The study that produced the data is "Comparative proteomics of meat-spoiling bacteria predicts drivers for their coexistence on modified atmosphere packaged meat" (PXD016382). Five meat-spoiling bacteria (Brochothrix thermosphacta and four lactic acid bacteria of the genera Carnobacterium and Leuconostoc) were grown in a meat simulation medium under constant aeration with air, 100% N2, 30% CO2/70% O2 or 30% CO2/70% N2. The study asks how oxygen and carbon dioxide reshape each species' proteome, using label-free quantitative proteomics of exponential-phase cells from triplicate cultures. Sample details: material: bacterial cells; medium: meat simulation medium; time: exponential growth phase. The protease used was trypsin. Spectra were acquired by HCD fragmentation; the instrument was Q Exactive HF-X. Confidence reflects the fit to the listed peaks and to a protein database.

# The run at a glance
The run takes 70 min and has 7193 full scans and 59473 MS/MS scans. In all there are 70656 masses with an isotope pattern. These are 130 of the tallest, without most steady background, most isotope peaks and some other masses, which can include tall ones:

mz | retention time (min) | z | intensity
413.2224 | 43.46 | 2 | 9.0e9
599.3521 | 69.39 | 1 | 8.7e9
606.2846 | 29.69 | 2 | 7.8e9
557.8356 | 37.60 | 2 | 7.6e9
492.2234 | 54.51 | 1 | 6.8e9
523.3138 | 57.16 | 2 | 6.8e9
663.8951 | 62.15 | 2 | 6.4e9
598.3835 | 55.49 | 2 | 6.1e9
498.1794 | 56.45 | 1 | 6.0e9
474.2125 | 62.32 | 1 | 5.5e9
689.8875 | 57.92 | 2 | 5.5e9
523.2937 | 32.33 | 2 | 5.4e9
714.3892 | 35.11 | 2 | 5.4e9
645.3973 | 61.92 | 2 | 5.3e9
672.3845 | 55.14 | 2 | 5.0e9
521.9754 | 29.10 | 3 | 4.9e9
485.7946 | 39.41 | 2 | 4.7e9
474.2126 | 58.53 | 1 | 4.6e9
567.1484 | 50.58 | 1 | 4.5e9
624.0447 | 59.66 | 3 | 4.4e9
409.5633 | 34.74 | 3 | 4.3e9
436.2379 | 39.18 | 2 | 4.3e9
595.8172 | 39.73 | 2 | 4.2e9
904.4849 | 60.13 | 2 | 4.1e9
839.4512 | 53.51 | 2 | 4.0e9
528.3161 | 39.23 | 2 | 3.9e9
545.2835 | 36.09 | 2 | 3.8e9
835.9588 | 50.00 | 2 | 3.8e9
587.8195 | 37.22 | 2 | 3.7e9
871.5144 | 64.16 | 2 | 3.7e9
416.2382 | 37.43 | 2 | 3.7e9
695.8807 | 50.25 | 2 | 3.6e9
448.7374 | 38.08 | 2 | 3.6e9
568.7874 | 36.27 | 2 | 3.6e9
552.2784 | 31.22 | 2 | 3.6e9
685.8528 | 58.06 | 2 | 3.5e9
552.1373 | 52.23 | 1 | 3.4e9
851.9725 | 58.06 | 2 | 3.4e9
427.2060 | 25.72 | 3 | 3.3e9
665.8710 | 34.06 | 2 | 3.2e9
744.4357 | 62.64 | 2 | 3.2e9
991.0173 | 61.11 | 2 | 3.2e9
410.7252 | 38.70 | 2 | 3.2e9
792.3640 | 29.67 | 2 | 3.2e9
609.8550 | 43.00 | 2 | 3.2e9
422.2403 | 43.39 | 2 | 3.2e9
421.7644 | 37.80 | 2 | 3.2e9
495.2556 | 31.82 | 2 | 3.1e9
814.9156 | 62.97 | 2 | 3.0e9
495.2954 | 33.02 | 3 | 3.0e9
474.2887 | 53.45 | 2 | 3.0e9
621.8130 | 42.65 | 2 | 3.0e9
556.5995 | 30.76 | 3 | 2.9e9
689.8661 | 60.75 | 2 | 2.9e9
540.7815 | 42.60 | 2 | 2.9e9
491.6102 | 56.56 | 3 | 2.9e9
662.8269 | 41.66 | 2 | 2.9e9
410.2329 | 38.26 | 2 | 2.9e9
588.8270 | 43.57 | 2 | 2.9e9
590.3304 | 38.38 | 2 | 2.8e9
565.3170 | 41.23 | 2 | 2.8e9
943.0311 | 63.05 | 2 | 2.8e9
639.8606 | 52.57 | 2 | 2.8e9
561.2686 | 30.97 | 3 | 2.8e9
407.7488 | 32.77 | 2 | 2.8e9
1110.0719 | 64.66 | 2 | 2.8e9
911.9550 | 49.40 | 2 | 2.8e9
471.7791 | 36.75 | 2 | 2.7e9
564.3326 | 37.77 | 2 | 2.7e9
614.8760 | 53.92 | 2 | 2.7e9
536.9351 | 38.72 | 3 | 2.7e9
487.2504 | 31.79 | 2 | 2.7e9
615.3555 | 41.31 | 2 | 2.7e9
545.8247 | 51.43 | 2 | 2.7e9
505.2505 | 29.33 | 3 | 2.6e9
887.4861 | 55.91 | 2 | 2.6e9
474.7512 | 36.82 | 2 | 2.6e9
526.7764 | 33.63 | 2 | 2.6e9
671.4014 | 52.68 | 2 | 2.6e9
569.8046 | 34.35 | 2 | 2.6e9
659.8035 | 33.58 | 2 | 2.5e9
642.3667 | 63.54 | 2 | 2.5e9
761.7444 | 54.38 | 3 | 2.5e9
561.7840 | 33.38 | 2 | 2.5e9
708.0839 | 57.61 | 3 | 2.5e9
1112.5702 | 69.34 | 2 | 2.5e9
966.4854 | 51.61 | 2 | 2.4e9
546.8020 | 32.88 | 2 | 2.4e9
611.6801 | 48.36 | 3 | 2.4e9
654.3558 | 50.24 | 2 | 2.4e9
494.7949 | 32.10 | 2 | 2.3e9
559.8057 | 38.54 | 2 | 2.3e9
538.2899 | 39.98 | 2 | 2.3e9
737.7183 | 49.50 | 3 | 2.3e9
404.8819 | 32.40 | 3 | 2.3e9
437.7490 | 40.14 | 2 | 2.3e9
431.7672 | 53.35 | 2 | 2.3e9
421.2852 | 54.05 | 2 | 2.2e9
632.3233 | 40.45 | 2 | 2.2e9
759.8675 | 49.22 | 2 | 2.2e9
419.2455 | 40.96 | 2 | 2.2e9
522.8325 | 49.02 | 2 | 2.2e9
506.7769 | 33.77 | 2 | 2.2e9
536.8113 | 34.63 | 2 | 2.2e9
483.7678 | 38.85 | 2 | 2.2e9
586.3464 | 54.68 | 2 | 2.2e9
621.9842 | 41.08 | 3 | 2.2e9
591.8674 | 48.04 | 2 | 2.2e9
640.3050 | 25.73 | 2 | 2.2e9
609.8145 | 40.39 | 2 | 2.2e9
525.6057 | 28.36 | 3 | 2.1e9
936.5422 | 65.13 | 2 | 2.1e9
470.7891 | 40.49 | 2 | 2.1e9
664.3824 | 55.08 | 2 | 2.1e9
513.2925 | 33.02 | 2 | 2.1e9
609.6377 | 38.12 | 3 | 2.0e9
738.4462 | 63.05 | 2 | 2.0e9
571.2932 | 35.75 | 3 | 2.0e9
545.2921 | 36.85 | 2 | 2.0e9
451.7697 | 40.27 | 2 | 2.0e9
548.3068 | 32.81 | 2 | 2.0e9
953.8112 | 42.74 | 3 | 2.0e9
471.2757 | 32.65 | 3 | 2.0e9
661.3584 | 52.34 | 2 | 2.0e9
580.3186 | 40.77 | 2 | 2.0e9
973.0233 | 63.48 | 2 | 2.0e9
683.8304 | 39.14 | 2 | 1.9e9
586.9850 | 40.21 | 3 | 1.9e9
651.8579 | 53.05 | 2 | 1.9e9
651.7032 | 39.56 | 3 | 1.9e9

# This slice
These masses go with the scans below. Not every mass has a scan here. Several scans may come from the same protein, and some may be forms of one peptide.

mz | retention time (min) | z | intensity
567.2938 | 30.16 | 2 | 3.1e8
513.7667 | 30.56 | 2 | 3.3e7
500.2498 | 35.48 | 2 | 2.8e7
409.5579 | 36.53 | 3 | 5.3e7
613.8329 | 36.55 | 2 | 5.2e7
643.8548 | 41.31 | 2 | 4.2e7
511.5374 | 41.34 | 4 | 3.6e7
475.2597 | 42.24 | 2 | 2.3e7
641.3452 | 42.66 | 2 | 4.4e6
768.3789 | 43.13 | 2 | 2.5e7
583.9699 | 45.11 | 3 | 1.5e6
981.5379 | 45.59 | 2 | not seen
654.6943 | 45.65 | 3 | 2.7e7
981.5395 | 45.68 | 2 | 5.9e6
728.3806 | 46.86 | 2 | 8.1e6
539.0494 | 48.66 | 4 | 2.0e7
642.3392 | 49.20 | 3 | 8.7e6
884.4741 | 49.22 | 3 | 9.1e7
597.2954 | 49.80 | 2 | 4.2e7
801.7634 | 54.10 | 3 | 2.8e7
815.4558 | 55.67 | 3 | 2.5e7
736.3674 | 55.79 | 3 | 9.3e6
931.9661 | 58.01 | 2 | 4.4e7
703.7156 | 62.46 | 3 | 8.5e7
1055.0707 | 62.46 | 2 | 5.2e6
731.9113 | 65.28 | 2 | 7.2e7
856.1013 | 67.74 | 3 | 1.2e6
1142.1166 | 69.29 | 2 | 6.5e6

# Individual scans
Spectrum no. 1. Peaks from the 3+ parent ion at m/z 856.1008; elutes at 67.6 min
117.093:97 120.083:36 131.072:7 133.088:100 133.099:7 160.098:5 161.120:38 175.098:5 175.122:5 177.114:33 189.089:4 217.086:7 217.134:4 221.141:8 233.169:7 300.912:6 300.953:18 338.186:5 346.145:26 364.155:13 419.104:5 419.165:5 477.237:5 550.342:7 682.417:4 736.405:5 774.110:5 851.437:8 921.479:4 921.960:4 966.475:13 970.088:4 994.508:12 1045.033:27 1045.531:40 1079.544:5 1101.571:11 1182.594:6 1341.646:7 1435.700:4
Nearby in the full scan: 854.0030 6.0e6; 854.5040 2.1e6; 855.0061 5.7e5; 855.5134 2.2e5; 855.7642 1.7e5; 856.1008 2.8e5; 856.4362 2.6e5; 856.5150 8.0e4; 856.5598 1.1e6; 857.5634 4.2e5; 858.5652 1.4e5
Candidates, best first:
  DTFITGGTGVFKDFLDDADVLYR selected as M+1 (very strong)
Identified fragments: 1045.53: y19^2+ 13C; 120.08: imm. F; 1045.03: y19^2+; 346.15: b3-18; 966.48: y8; 364.16: b3; 994.51: y18^2+; 1101.57: y20^2+; 851.44: y7; 550.34: y4; 217.09: b2; 1341.65: y11; 477.24: b4; 338.19: y2; 1079.54: y9; 736.41: y6; 175.12: y1; 189.09: a2

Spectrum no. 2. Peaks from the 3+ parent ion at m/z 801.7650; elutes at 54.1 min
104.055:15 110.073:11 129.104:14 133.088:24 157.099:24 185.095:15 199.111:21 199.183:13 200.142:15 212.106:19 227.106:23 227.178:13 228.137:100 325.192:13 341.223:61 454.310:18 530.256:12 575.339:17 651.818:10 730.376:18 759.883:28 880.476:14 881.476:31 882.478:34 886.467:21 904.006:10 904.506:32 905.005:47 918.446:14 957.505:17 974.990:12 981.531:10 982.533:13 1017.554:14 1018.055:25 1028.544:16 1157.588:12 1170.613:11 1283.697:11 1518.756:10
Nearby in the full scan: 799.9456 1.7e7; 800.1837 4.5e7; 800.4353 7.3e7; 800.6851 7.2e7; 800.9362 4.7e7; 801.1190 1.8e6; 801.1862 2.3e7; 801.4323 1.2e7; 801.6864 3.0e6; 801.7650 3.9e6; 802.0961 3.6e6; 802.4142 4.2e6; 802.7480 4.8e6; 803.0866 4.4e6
Candidates, best first:
  INIILTTDPTYEAAGVTVMHSR selected as M+1 (very strong)
Identified fragments: 228.14: b2; 341.22: b3; 759.88: y14^2+; 157.10: GV internal; 886.47: y8; 199.11: PT internal; 454.31: b4; 730.38: y6; 957.51: y9; 1028.54: y10; 104.06: imm. M; 200.14: a2; 129.10: GV-28 internal; 918.45: y17^2+; 199.18: II-28 internal; 227.18: II internal; 974.99: y18^2+; 1157.59: y11; 530.26: y4; 110.07: imm. H; 1518.76: y14

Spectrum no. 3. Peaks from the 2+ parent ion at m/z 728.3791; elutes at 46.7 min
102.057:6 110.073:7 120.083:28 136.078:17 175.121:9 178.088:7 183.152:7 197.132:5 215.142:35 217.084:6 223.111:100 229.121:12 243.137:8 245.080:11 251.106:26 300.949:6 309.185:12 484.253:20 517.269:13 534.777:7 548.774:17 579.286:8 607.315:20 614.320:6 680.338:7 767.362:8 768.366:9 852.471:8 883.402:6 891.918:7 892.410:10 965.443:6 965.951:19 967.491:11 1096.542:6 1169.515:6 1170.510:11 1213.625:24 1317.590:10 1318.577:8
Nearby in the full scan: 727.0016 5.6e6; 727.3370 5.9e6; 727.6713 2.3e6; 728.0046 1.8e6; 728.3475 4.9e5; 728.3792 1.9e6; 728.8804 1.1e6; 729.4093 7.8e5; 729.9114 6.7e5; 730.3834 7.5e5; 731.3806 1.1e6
Candidates, best first:
  EIPLNREEIDEV (weak)
Identified fragments: 215.14: a2; 1213.63: y10; 607.32: y10^2+; 229.12: y2-18; 243.14: b2; 852.47: b7; 102.06: a1

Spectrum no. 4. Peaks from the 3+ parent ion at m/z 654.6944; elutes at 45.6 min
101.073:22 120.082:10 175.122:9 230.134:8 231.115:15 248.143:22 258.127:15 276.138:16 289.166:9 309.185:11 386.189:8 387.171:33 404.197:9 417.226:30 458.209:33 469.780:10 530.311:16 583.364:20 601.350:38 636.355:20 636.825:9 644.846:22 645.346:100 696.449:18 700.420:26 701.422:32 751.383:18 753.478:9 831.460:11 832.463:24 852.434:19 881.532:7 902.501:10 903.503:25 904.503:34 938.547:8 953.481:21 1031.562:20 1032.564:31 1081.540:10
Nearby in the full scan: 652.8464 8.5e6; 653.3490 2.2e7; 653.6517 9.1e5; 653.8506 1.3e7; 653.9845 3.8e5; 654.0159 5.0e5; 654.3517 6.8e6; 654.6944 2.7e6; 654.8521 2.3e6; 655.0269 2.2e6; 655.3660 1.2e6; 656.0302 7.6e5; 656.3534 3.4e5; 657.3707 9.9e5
Candidates, best first:
  VRDIVLGQGATTDSFINR (very strong)
Identified fragments: 101.07: imm. Q; 953.48: y8; 636.36: y5; 583.36: b5; 852.43: y7; 696.45: b6; 751.38: y6; 1081.54: y10; 469.78: b9^2+; 120.08: imm. F; 175.12: y1; 289.17: y2; 753.48: b7; 938.55: b9; 881.53: b8
Probably mixed in: QFQAMVAIGANR/2 at m/z 653.35, with 276.14: b2; 404.20: b3; 417.23: y4; 530.31: y5; 601.35: y6; 700.42: y7; 831.46: y8; 902.50: y9

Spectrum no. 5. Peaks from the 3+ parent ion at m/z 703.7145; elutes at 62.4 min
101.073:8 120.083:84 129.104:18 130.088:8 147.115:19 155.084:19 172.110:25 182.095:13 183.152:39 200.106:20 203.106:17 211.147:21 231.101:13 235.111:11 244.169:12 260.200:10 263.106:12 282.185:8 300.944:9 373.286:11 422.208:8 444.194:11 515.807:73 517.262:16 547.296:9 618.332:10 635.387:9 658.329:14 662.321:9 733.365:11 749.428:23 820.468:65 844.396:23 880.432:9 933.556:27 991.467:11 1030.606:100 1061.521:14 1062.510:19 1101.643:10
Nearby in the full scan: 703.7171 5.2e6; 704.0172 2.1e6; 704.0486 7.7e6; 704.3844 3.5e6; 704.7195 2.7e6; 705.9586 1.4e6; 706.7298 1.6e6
Candidates, best first:
  QAFDGKVDFAPLANFDLLK (very strong)
Identified fragments: 1030.61: y9; 120.08: imm. F; 515.81: y9^2+; 820.47: y7; 183.15: PL-28 internal; 933.56: y8; 172.11: a2; 844.40: b8-17; 749.43: y6; 211.15: PL internal; 200.11: b2; 1062.51: b10-17; 147.12: y1; 129.10: y1-18; 658.33: PLANFD internal; 1061.52: b10-18; 182.10: b2-18; 263.11: FD internal; 444.19: b4-18; 373.29: y3; 235.11: FD-28 internal; 991.47: b9-17; 260.20: y2; 1101.64: y10; 635.39: y5; 101.07: a1; 282.19: APL internal; 130.09: y1-17; 422.21: b8-18^2+

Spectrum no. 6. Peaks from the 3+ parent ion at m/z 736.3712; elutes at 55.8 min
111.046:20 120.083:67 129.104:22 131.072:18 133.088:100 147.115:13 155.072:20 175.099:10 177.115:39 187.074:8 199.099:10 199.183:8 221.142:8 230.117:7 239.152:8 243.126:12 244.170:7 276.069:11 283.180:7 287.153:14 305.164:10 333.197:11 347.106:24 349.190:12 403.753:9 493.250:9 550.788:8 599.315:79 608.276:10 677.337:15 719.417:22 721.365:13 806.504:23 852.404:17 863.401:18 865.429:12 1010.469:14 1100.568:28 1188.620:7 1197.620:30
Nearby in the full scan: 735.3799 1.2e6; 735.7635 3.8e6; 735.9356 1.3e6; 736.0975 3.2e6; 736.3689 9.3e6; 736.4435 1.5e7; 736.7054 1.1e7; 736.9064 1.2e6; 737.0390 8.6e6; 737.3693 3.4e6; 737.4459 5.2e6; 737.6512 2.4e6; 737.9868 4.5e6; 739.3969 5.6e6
Candidates, best first:
  GEFKGDTQFPPLNWQEWK (strong)
Identified fragments: 599.32: y9^2+; 120.08: imm. F; 1197.62: y9; 1100.57: y8; 129.10: y1-18; 863.40: b8; 1010.47: b9; 147.12: y1; 333.20: y2; 493.25: y7-18^2+; 550.79: y8^2+; 187.07: b2

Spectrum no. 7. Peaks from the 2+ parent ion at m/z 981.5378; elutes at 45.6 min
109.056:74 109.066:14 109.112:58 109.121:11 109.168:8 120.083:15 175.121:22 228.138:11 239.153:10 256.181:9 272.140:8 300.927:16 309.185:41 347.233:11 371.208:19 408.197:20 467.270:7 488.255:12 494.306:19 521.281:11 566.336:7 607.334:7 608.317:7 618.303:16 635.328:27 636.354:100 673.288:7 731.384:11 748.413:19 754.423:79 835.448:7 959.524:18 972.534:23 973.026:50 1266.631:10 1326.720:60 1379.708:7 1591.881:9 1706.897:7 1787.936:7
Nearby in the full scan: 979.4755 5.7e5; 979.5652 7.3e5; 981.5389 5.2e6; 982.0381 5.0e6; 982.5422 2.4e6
Candidates, best first:
  VRDIVLGQGATTDSFINR (strong)
Identified fragments: 636.35: y5; 1326.72: b13; 973.03: p-17^2+; 972.53: p-18^2+; 175.12: y1; 371.21: b3; 120.08: imm. F; 731.38: y14-17^2+; 228.14: IN internal; 1266.63: y12; 239.15: b2-17; 256.18: b2; 272.14: y2-17; 1379.71: y13; 1706.90: y16; 566.34: b5-17; 467.27: b4-17

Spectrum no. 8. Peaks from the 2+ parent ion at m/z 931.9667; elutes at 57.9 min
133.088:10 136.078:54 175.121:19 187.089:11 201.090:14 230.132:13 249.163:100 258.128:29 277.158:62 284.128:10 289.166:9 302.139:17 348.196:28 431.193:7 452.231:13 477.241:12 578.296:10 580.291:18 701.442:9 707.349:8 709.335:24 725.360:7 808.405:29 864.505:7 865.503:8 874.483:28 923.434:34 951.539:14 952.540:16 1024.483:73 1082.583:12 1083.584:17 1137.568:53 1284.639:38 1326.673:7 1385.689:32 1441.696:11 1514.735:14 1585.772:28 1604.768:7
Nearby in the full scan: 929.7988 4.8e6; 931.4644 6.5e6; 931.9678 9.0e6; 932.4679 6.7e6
Candidates, best first:
  YIAETFLTDVEQYNR selected as M+1 (very strong)
Identified fragments: 249.16: a2; 1024.48: y8; 277.16: b2; 136.08: imm. Y; 1137.57: y9; 1284.64: y10; 923.43: y7; 1385.69: y11; 808.41: y6; 348.20: b3; 1585.77: y13; 709.34: y5; 175.12: y1; 580.29: y4; 302.14: AET internal; 1514.74: y12; 201.09: AE internal; 452.23: y3; 477.24: b4; 284.13: AET-18 internal; 289.17: y2; 707.35: b6-18; 725.36: b6

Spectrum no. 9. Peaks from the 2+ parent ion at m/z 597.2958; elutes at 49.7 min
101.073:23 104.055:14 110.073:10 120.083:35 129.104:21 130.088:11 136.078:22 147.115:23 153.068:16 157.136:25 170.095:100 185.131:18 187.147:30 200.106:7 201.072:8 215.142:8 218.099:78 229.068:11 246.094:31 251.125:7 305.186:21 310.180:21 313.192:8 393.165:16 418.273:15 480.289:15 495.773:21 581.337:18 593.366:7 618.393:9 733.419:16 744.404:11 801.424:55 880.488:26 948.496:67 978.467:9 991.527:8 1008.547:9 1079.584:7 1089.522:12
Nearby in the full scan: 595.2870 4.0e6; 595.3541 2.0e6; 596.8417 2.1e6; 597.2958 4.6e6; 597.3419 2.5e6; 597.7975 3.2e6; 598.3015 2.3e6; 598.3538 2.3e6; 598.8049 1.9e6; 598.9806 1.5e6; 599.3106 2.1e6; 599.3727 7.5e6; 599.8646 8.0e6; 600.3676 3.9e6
Candidates, best first:
  NMFGYTGLYK (very strong)
Identified fragments: 218.10: a2; 948.50: y8; 801.42: y7; 120.08: imm. F; 246.09: b2; 147.12: y1; 136.08: imm. Y; 129.10: y1-18; 310.18: y2; 581.34: y5; 393.17: b3; 480.29: y4; 104.06: imm. M; 744.40: y6; 229.07: b2-17; 130.09: y1-17
Probably mixed in: LAQFDSIIGTK/2 at m/z 596.84, with 185.13: b2; 305.19: y3; 313.19: b3; 418.27: y4; 618.39: y6; 733.42: y7; 880.49: y8; 1008.55: y9; 1079.58: y10

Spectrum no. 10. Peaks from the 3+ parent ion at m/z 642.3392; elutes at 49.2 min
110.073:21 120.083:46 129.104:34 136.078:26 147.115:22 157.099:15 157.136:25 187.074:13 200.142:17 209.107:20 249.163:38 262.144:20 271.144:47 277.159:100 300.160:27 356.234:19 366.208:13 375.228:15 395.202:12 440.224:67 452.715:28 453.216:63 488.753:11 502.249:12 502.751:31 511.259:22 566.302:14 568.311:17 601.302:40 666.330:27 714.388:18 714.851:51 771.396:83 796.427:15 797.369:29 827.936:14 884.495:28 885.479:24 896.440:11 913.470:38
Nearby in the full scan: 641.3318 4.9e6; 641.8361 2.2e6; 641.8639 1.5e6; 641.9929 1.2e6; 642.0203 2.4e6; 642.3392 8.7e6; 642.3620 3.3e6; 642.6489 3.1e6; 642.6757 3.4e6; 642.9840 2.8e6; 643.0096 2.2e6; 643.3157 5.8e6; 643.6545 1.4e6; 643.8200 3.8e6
Candidates, best first:
  VGNILSADRFYNAELDK (very strong)
Identified fragments: 771.40: y13^2+; 714.85: y12^2+; 271.14: b3; 120.08: imm. F; 913.47: y16^2+; 129.10: a2; 136.08: imm. Y; 147.12: y1; 262.14: y2; 375.23: y3; 157.10: b2; 827.94: y14^2+

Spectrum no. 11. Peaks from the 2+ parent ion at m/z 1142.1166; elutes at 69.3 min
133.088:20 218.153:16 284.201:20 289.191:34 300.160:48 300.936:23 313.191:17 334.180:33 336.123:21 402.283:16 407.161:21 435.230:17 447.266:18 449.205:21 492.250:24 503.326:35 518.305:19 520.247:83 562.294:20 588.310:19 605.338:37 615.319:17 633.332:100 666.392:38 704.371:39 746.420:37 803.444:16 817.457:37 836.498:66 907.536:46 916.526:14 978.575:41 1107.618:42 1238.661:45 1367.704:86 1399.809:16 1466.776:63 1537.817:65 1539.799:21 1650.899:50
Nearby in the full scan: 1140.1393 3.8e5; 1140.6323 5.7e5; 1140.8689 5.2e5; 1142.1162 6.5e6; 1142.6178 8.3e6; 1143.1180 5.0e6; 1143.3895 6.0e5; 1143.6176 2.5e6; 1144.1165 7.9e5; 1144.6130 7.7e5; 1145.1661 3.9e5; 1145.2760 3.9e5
Candidates, best first:
  LADYGILAVEMEAAGLYTLAAK (very strong)
Identified fragments: 633.33: b6; 1367.70: y13; 520.25: b5; 836.50: y8; 1537.82: y15; 1466.78: y14; 1650.90: y16; 300.16: b3; 907.54: y9; 1238.66: y12; 1107.62: y11; 978.58: y10; 666.39: y6; 746.42: b7; 817.46: b8; 605.34: a6; 503.33: y5; 289.19: y3; 334.18: YGI internal; 492.25: a5; 407.16: ADYG internal; 336.12: DYG internal; 284.20: GIL internal; 447.27: YGIL internal; 615.32: b6-18; 435.23: GLYT internal; 313.19: AAGL internal; 218.15: y2; 916.53: b9

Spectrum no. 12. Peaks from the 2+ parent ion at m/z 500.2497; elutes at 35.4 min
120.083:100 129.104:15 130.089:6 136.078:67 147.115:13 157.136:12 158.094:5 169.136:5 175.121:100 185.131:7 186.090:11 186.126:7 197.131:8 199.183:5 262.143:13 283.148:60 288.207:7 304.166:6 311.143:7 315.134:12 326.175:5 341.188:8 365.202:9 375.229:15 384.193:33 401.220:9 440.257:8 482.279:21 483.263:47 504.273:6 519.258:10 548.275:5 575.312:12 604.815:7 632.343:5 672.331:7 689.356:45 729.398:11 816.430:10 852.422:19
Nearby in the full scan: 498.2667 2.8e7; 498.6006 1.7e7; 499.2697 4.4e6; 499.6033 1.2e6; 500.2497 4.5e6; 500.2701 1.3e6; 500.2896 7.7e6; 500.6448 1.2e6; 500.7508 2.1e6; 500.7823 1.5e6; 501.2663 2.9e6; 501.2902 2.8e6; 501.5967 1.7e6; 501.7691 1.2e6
Relative to scan 10, this peptide measures about 925.51 Da lighter. The peaks in common include scan 10's y1, y2 and y3.
Candidates, best first:
  FYNAELDK (very strong)
Identified fragments: 120.08: imm. F; 136.08: imm. Y; 283.15: a2; 689.36: y6; 852.42: y7; 129.10: y1-18; 375.23: y3; 147.12: y1; 262.14: y2; 575.31: y5; 315.13: NAE internal; 186.09: NA internal; 672.33: y6-17; 311.14: b2; 130.09: y1-17; 504.27: y4; 158.09: NA-28 internal

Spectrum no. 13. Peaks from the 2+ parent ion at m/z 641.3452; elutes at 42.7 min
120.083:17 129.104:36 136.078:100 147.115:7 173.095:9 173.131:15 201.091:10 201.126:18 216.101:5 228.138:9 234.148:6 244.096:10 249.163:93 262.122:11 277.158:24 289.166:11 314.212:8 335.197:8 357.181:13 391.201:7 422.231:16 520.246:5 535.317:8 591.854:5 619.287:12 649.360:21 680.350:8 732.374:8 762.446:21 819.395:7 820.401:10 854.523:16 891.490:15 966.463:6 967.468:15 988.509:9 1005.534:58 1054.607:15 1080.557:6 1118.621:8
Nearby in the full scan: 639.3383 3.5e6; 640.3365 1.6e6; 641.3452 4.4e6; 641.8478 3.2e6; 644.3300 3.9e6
Candidates, best first:
  YLNELNLSTSK (very strong)
Identified fragments: 136.08: imm. Y; 249.16: a2; 1005.53: y9; 129.10: y1-18; 277.16: b2; 649.36: y6; 762.45: y7; 201.13: LS internal; 422.23: y4; 891.49: y8; 173.13: LS-28 internal; 357.18: LNE internal; 244.10: NE internal; 228.14: LN internal; 988.51: y9-17; 335.20: y3; 535.32: y5; 1118.62: y10; 147.12: y1; 391.20: b3; 234.15: y2; 216.10: NE-28 internal; 520.25: b4

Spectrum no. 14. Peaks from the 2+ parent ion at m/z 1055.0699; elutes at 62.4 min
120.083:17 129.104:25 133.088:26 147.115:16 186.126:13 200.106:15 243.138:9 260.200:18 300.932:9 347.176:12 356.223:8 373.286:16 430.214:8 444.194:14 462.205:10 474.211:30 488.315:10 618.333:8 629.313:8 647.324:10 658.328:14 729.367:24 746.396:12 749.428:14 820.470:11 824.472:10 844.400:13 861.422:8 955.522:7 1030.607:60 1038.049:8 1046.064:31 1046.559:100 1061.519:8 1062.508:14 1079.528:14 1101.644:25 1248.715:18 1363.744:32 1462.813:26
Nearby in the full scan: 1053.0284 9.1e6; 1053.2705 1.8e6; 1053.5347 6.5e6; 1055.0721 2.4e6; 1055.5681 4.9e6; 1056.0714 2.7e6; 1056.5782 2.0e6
Same neutral mass as scan 5, at another charge and at about the same time. The peaks in common include scan 5's b2, y1, y2, y3, y6, y7, y9 and y10.
Candidates, best first:
  QAFDGKVDFAPLANFDLLK (very strong)
Identified fragments: 1046.56: p-17^2+; 1030.61: y9; 1363.74: y12; 1046.06: p-18^2+; 1462.81: y13; 129.10: y1-18; 1101.64: y10; 729.37: b7-17; 1248.72: y11; 260.20: y2; 120.08: imm. F; 147.12: y1; 373.29: y3; 200.11: b2; 1062.51: b10-17; 749.43: y6; 1079.53: b10; 658.33: PLANFD internal; 444.19: b4-18; 844.40: b8-17; 186.13: GK internal; 746.40: b7; 347.18: b3; 820.47: y7; 462.21: b4; 488.32: y4; 647.32: b6; 824.47: y15^2+; 861.42: b8; 629.31: b6-18; 1061.52: b10-18; 955.52: y17^2+

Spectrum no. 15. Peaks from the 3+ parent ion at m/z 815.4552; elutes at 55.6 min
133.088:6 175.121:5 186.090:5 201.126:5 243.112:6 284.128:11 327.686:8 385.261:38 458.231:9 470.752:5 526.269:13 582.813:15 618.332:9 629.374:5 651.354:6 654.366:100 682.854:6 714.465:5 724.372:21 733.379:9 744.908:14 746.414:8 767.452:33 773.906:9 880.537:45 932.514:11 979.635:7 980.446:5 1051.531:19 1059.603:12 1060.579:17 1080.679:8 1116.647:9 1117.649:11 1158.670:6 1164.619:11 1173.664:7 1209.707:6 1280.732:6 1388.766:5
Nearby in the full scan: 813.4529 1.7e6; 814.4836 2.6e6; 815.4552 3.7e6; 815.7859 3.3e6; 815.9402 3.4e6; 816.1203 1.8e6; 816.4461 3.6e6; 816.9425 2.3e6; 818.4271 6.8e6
Candidates, best first:
  SIHIEASQGQIAETVLLPGDPLR (very strong)
Identified fragments: 654.37: y6; 880.54: y8; 385.26: y3; 767.45: y7; 724.37: b14-18^2+; 1051.53: b10; 582.81: b11^2+; 526.27: b10^2+; 1164.62: b11; 733.38: b14^2+; 773.91: b15-18^2+; 618.33: b12^2+; 327.69: y6^2+; 682.85: b13^2+; 651.35: b6; 1280.73: y12; 1209.71: y11; 175.12: y1; 186.09: QG internal; 201.13: b2
Probably mixed in: NGATEVDMVINVGALK/2 at m/z 815.94, with 243.11: b3; 714.47: y7; 1059.60: y10; 1158.67: y11; 1388.77: y13

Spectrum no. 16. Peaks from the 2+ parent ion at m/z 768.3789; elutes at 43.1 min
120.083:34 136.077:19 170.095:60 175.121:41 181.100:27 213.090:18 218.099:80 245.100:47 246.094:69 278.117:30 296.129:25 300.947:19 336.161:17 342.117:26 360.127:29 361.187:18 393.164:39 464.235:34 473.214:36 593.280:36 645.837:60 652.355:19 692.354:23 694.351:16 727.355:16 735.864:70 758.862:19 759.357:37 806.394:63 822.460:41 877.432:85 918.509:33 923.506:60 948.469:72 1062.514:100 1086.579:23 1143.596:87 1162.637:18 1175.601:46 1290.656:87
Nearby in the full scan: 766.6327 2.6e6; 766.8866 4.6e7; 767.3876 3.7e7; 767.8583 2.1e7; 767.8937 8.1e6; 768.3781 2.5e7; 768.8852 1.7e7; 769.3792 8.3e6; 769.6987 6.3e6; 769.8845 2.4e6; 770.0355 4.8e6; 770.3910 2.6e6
Against scan 9, the neutral mass is about 342.17 Da heavier. The peaks in common include that scan's b2 and b3. Moved by the same mass: scan 9's y2 to 652.36 (y5 here), y4 to 822.46 (y7 here), y5 to 923.51 (y8 here), y6 to 1086.58 (y9 here), y7 to 1143.60 (y10 here).
Candidates, best first:
  NMFGYTGLYKGER (very strong)
Identified fragments: 1143.60: y10; 1290.66: y11; 218.10: a2; 246.09: b2; 645.84: y11^2+; 923.51: y8; 822.46: y7; 175.12: y1; 393.16: b3; 120.08: imm. F; 1086.58: y9; 136.08: imm. Y; 652.36: y5; 361.19: y3
Probably mixed in: M(+15.99)PDLNAANVESAMR/2 at m/z 767.86, with 245.10: b2; 360.13: b3; 464.24: y4; 473.21: b4; 593.28: y5; 692.35: y6; 806.39: y7; 877.43: y8; 948.47: y9; 1062.51: y10; 1175.60: y11

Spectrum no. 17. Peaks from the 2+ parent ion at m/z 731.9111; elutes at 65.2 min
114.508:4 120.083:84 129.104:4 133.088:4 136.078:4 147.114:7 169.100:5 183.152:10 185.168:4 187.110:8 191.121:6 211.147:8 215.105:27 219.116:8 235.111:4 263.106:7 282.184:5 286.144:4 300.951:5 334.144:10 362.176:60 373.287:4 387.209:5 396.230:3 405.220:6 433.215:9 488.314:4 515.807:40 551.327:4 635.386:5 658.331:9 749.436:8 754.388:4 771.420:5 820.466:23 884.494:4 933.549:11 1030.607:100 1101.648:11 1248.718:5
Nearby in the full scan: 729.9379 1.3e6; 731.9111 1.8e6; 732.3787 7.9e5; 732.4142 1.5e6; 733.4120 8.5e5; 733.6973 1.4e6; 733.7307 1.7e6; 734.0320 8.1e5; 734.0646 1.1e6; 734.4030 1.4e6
Relative to scan 5, the neutral mass is about 646.31 Da lighter. Recurring here: that scan's y3, y5, y6, y7, y8, y9, y9^2+ and y10.
Candidates, best first:
  VDFAPLANFDLLK (very strong)
Identified fragments: 1030.61: y9; 120.08: imm. F; 362.18: b3; 515.81: y9^2+; 215.11: b2; 820.47: y7; 933.55: y8; 1101.65: y10; 183.15: PL-28 internal; 334.14: DFA internal; 658.33: PLANFD internal; 433.22: b4; 749.44: y6; 187.11: a2; 219.12: FA internal; 211.15: PL internal; 147.11: y1; 263.11: DF internal; 405.22: a4; 191.12: FA-28 internal; 1248.72: y11; 635.39: y5; 282.18: APL internal; 169.10: AP internal; 373.29: y3; 488.31: y4; 551.33: y10^2+; 129.10: y1-18; 235.11: DF-28 internal; 396.23: PLAN internal

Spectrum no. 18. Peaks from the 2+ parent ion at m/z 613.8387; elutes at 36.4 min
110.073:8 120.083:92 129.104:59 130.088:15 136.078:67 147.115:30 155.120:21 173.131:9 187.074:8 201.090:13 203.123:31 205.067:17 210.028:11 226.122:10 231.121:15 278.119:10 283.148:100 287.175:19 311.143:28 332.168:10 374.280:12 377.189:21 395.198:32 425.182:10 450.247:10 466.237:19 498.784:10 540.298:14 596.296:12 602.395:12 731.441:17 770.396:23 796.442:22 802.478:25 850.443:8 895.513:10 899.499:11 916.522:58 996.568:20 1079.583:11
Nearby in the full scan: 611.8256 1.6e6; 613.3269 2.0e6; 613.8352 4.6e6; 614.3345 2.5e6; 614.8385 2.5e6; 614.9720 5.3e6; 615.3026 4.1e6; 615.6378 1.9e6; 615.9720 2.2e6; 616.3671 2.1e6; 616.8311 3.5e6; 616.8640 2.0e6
Relative to scan 12, this peptide measures about 227.18 Da heavier. The peaks in common include scan 12's b2 and y1. Shifted by that mass: that scan's y3 to 602.40 (y5 here), y4 to 731.44 (y6 here), y5 to 802.48 (y7 here), y6 to 916.52 (y8 here), y7 to 1079.58 (y9 here).
Candidates, best first:
  FYNAELDKVK (strong)
Identified fragments: 283.15: a2; 120.08: imm. F; 136.08: imm. Y; 129.10: y1-18; 916.52: y8; 147.12: y1; 311.14: b2; 802.48: y7; 731.44: y6; 130.09: y1-17; 540.30: y9^2+; 201.09: AE internal; 374.28: y3; 602.40: y5; 899.50: y8-17; 1079.58: y9; 278.12: YN internal; 450.25: y8-17^2+

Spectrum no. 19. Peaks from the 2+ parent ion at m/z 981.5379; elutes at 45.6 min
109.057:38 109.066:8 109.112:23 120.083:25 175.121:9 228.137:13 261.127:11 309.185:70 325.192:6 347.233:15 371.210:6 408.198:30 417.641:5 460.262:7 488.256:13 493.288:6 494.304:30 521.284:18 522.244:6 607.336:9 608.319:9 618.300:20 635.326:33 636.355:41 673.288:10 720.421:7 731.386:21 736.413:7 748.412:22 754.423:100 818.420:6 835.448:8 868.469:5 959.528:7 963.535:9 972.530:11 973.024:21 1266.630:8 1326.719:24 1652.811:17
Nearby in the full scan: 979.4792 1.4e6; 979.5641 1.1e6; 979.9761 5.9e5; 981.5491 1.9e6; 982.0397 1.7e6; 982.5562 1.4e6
The same precursor as scan 7 and at about the same time. Shared peaks include scan 7's b3, b13, y1, y5 and y12.
Candidates, best first:
  VRDIVLGQGATTDSFINR (weak)
Identified fragments: 636.36: y5; 120.08: imm. F; 1326.72: b13; 973.02: p-17^2+; 731.39: y14-17^2+; 972.53: p-18^2+; 175.12: y1; 1266.63: y12; 371.21: b3

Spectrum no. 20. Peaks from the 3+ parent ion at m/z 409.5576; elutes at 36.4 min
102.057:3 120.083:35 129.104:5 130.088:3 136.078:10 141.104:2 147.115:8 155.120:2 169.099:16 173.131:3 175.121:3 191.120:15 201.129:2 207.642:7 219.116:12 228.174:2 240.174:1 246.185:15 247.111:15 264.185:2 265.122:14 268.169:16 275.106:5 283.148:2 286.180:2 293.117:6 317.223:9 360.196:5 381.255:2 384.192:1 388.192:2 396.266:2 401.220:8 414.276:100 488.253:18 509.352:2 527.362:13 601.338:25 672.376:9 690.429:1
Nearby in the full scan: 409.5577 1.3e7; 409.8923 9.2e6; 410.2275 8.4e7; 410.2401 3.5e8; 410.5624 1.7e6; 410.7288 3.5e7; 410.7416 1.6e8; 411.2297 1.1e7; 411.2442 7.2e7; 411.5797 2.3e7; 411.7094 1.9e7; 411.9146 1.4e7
Candidates, best first:
  FYNAELDKVK (weak)
Identified fragments: 120.08: imm. F; 246.19: y2; 136.08: imm. Y; 147.12: y1; 130.09: y1-17; 283.15: a2

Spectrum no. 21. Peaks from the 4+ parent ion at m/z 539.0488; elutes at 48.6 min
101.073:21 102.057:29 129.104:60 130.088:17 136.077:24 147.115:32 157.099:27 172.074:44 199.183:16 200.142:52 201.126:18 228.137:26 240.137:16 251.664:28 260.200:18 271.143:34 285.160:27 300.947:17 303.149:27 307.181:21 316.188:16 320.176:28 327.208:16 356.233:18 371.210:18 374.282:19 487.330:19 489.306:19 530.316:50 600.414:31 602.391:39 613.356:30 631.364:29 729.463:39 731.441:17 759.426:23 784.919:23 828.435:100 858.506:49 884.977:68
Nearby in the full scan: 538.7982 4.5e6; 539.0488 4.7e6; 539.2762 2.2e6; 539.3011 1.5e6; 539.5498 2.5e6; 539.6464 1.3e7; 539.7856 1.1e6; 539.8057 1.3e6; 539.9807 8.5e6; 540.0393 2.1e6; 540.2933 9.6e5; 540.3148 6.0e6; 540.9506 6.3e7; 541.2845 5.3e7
Candidates, best first:
  VGNILSADRFYNAELDKVK selected as M+1 (very strong)
Identified fragments: 828.44: y14^2+; 884.98: y15^2+; 129.10: a2; 602.39: y5; 271.14: b3; 147.12: y1; 102.06: imm. E; 157.10: b2; 285.16: GNI internal; 136.08: imm. Y; 784.92: y13^2+; 374.28: y3; 489.31: y4; 731.44: y6; 130.09: y1-17

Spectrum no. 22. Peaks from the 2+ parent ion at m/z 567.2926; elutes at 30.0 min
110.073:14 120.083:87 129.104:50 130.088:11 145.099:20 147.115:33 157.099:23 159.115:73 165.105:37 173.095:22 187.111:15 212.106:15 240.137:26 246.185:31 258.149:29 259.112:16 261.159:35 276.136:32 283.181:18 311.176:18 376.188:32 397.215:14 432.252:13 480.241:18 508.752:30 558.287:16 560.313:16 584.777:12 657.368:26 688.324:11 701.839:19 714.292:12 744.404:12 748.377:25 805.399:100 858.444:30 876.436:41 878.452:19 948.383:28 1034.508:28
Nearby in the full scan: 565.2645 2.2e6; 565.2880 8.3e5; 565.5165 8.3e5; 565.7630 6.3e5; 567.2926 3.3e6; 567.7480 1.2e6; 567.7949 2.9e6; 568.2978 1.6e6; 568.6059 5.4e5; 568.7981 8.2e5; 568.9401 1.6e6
Candidates, best first:
  VGTAGGMQADVK (very strong)
Identified fragments: 805.40: y8; 129.10: a2; 876.44: y9; 147.12: y1; 246.19: y2; 508.75: y11-18^2+; 258.15: b3; 1034.51: y11; 240.14: b3-18; 748.38: y7; 157.10: b2; 173.10: TA internal; 145.10: TA-28 internal; 480.24: y10-18^2+; 311.18: b4-18; 560.31: y5; 558.29: p-18^2+; 432.25: y4; 130.09: y1-17

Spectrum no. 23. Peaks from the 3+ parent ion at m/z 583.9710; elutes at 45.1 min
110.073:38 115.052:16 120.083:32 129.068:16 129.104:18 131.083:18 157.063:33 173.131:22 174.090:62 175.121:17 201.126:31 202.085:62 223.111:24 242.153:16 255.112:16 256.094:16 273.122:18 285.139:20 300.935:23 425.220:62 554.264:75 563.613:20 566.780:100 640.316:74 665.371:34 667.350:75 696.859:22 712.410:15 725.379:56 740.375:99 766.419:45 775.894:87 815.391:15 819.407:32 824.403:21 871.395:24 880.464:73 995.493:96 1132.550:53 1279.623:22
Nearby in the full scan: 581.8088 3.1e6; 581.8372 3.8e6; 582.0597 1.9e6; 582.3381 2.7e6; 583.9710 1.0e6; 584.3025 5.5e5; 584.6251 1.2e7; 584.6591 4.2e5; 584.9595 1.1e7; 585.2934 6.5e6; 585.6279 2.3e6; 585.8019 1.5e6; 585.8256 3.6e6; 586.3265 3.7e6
Candidates, best first:
  SYEKDTFITGGTGVFK (weak)
Identified fragments: 766.42: y8; 665.37: y7; 120.08: imm. F; 871.40: b7; 223.11: a2

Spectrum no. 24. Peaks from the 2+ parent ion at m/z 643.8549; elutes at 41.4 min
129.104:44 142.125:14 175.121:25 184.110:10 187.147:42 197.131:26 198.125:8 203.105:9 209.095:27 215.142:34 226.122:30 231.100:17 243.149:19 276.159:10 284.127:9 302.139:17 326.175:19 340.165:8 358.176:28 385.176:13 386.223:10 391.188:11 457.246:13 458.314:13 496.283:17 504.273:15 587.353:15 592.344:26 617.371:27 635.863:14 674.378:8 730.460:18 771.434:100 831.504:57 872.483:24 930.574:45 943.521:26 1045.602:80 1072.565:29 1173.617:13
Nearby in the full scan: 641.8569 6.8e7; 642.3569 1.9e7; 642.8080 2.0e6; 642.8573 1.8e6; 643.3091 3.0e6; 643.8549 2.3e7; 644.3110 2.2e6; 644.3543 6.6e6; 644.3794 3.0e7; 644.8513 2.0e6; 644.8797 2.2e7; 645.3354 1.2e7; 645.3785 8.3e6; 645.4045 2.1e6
Candidates, best first:
  ITEATPGILDEK (very strong)
Identified fragments: 771.43: y7; 129.10: y1-18; 187.15: a2; 215.14: b2; 1072.57: y10; 197.13: b2-18; 943.52: y9; 872.48: y8; 326.18: b3-18; 496.28: PGILD internal; 302.14: TEA internal; 504.27: y4; 1173.62: y11; 391.19: y3; 386.22: y7^2+; 276.16: y2; 284.13: TEA-18 internal; 674.38: y6
Probably mixed in: NKDVTITLIDR/2 at m/z 644.38, with 175.12: y1; 243.15: b2; 358.18: b3; 457.25: b4; 617.37: y5; 730.46: y6; 831.50: y7; 930.57: y8; 1045.60: y9

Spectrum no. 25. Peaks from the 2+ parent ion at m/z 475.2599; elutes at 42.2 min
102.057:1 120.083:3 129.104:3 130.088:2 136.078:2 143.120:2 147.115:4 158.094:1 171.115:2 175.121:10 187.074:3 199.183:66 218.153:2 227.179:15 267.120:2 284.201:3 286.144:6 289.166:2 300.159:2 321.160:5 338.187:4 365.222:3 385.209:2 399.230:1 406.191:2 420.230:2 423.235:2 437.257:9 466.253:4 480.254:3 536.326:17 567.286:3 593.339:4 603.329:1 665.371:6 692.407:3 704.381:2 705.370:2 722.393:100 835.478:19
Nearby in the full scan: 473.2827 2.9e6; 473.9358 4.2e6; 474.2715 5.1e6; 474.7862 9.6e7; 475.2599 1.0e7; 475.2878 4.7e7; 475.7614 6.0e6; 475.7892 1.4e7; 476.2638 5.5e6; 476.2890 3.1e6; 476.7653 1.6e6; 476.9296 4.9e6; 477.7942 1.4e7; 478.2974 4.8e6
Candidates, best first:
  QEVLDFAK (strong)
Identified fragments: 466.25: p-18^2+; 593.34: y5; 147.12: y1; 129.10: y1-18; 480.25: y4; 365.22: y3; 120.08: imm. F; 567.29: b5-18; 692.41: y6; 218.15: y2; 130.09: y1-17; 102.06: imm. E
Probably mixed in: LLGEVVYR/2 at m/z 474.79, with 175.12: y1; 227.18: b2; 284.20: b3; 338.19: y2; 437.26: y3; 536.33: y4; 665.37: y5; 722.39: y6; 835.48: y7

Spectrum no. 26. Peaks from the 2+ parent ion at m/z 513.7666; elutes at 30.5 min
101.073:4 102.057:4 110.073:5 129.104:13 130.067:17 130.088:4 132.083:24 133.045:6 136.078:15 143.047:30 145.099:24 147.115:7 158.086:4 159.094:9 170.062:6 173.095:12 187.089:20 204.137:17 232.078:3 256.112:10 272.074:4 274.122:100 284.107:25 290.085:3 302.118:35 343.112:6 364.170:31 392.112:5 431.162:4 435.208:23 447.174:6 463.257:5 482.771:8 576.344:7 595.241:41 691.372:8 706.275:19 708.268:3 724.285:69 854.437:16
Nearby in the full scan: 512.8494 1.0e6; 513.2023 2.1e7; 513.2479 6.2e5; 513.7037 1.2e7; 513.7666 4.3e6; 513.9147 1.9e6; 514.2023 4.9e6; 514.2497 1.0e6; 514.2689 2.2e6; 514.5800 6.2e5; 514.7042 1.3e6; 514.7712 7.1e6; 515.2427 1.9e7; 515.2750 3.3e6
Candidates, best first:
  TAYDISTQK (strong)
Identified fragments: 145.10: a2; 854.44: y7; 136.08: imm. Y; 129.10: y1-18; 173.10: b2; 691.37: y6; 147.12: y1; 576.34: y5; 463.26: y4; 130.09: y1-17; 101.07: imm. Q
Probably mixed in: DWEC(+57.02)AC(+57.02)GK/2 at m/z 513.20, with 204.14: y2; 302.12: b2; 364.17: y3; 431.16: b3; 435.21: y4; 595.24: y5; 724.29: y6

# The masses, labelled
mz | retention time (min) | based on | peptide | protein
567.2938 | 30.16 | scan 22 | VGTAGGMQADVK | deoD
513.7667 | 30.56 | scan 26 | TAYDISTQK | deoD
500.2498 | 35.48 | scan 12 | FYNAELDK | deoD
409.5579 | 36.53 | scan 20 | FYNAELDKVK (uncertain) | deoD, if the peptide is right
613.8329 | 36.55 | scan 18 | FYNAELDKVK | deoD
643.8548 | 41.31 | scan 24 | ITEATPGILDEK | Dihydrofolate reductase (A0A2R8A0C8)
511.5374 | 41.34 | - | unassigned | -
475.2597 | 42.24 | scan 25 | QEVLDFAK | Dihydrofolate reductase (A0A2R8A0C8)
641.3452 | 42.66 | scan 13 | YLNELNLSTSK | AI-2E family transporter (A0A7Z8G6I8)
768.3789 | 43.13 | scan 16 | NMFGYTGLYKGER | deoD
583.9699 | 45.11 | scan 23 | SYEKDTFITGGTGVFK (uncertain) | Dihydrofolate reductase (A0A2R8A0C8), if the peptide is right
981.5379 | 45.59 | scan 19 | VRDIVLGQGATTDSFINR (uncertain) | deoD, if the peptide is right
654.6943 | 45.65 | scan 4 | VRDIVLGQGATTDSFINR | deoD
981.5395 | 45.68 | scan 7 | VRDIVLGQGATTDSFINR | deoD
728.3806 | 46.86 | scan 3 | EIPLNREEIDEV (uncertain) | AI-2E family transporter (A0A7Z8G6I8), if the peptide is right
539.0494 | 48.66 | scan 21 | VGNILSADRFYNAELDKVK selected as M+1 | deoD
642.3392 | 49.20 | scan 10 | VGNILSADRFYNAELDK | deoD
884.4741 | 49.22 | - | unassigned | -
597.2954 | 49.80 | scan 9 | NMFGYTGLYK | deoD
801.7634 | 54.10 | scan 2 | INIILTTDPTYEAAGVTVMHSR selected as M+1 | Dihydrofolate reductase (A0A2R8A0C8)
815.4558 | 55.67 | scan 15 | SIHIEASQGQIAETVLLPGDPLR | deoD
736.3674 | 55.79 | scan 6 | GEFKGDTQFPPLNWQEWK | Dihydrofolate reductase (A0A2R8A0C8)
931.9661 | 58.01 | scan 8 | YIAETFLTDVEQYNR selected as M+1 | deoD
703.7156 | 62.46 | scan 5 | QAFDGKVDFAPLANFDLLK | deoD
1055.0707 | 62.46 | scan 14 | QAFDGKVDFAPLANFDLLK | deoD
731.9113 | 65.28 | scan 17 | VDFAPLANFDLLK | deoD
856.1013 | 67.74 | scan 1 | DTFITGGTGVFKDFLDDADVLYR selected as M+1 | Dihydrofolate reductase (A0A2R8A0C8)
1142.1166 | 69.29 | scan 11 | LADYGILAVEMEAAGLYTLAAK | deoD

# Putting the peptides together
- Scans 1, 2, 6, 24 and 25: 5 peptides of Dihydrofolate reductase (CKN69_10295, A0A2R8A0C8). These scans cover residues 59-88, 93-115 and 120-149 of its 162 residues. Scan 23 may belong here too.
- Scans 4, 5, 7, 8, 9, 10, 11, 12, 14, 15, 16, 17, 18, 21, 22 and 26: 14 peptides of Purine nucleoside phosphorylase DeoD-type (deoD, A0A7Z8CX75). These scans cover residues 2-24, 27-41, 44-56, 88-145 and 151-191 of its 236 residues. Scans 19 and 20 may belong here too.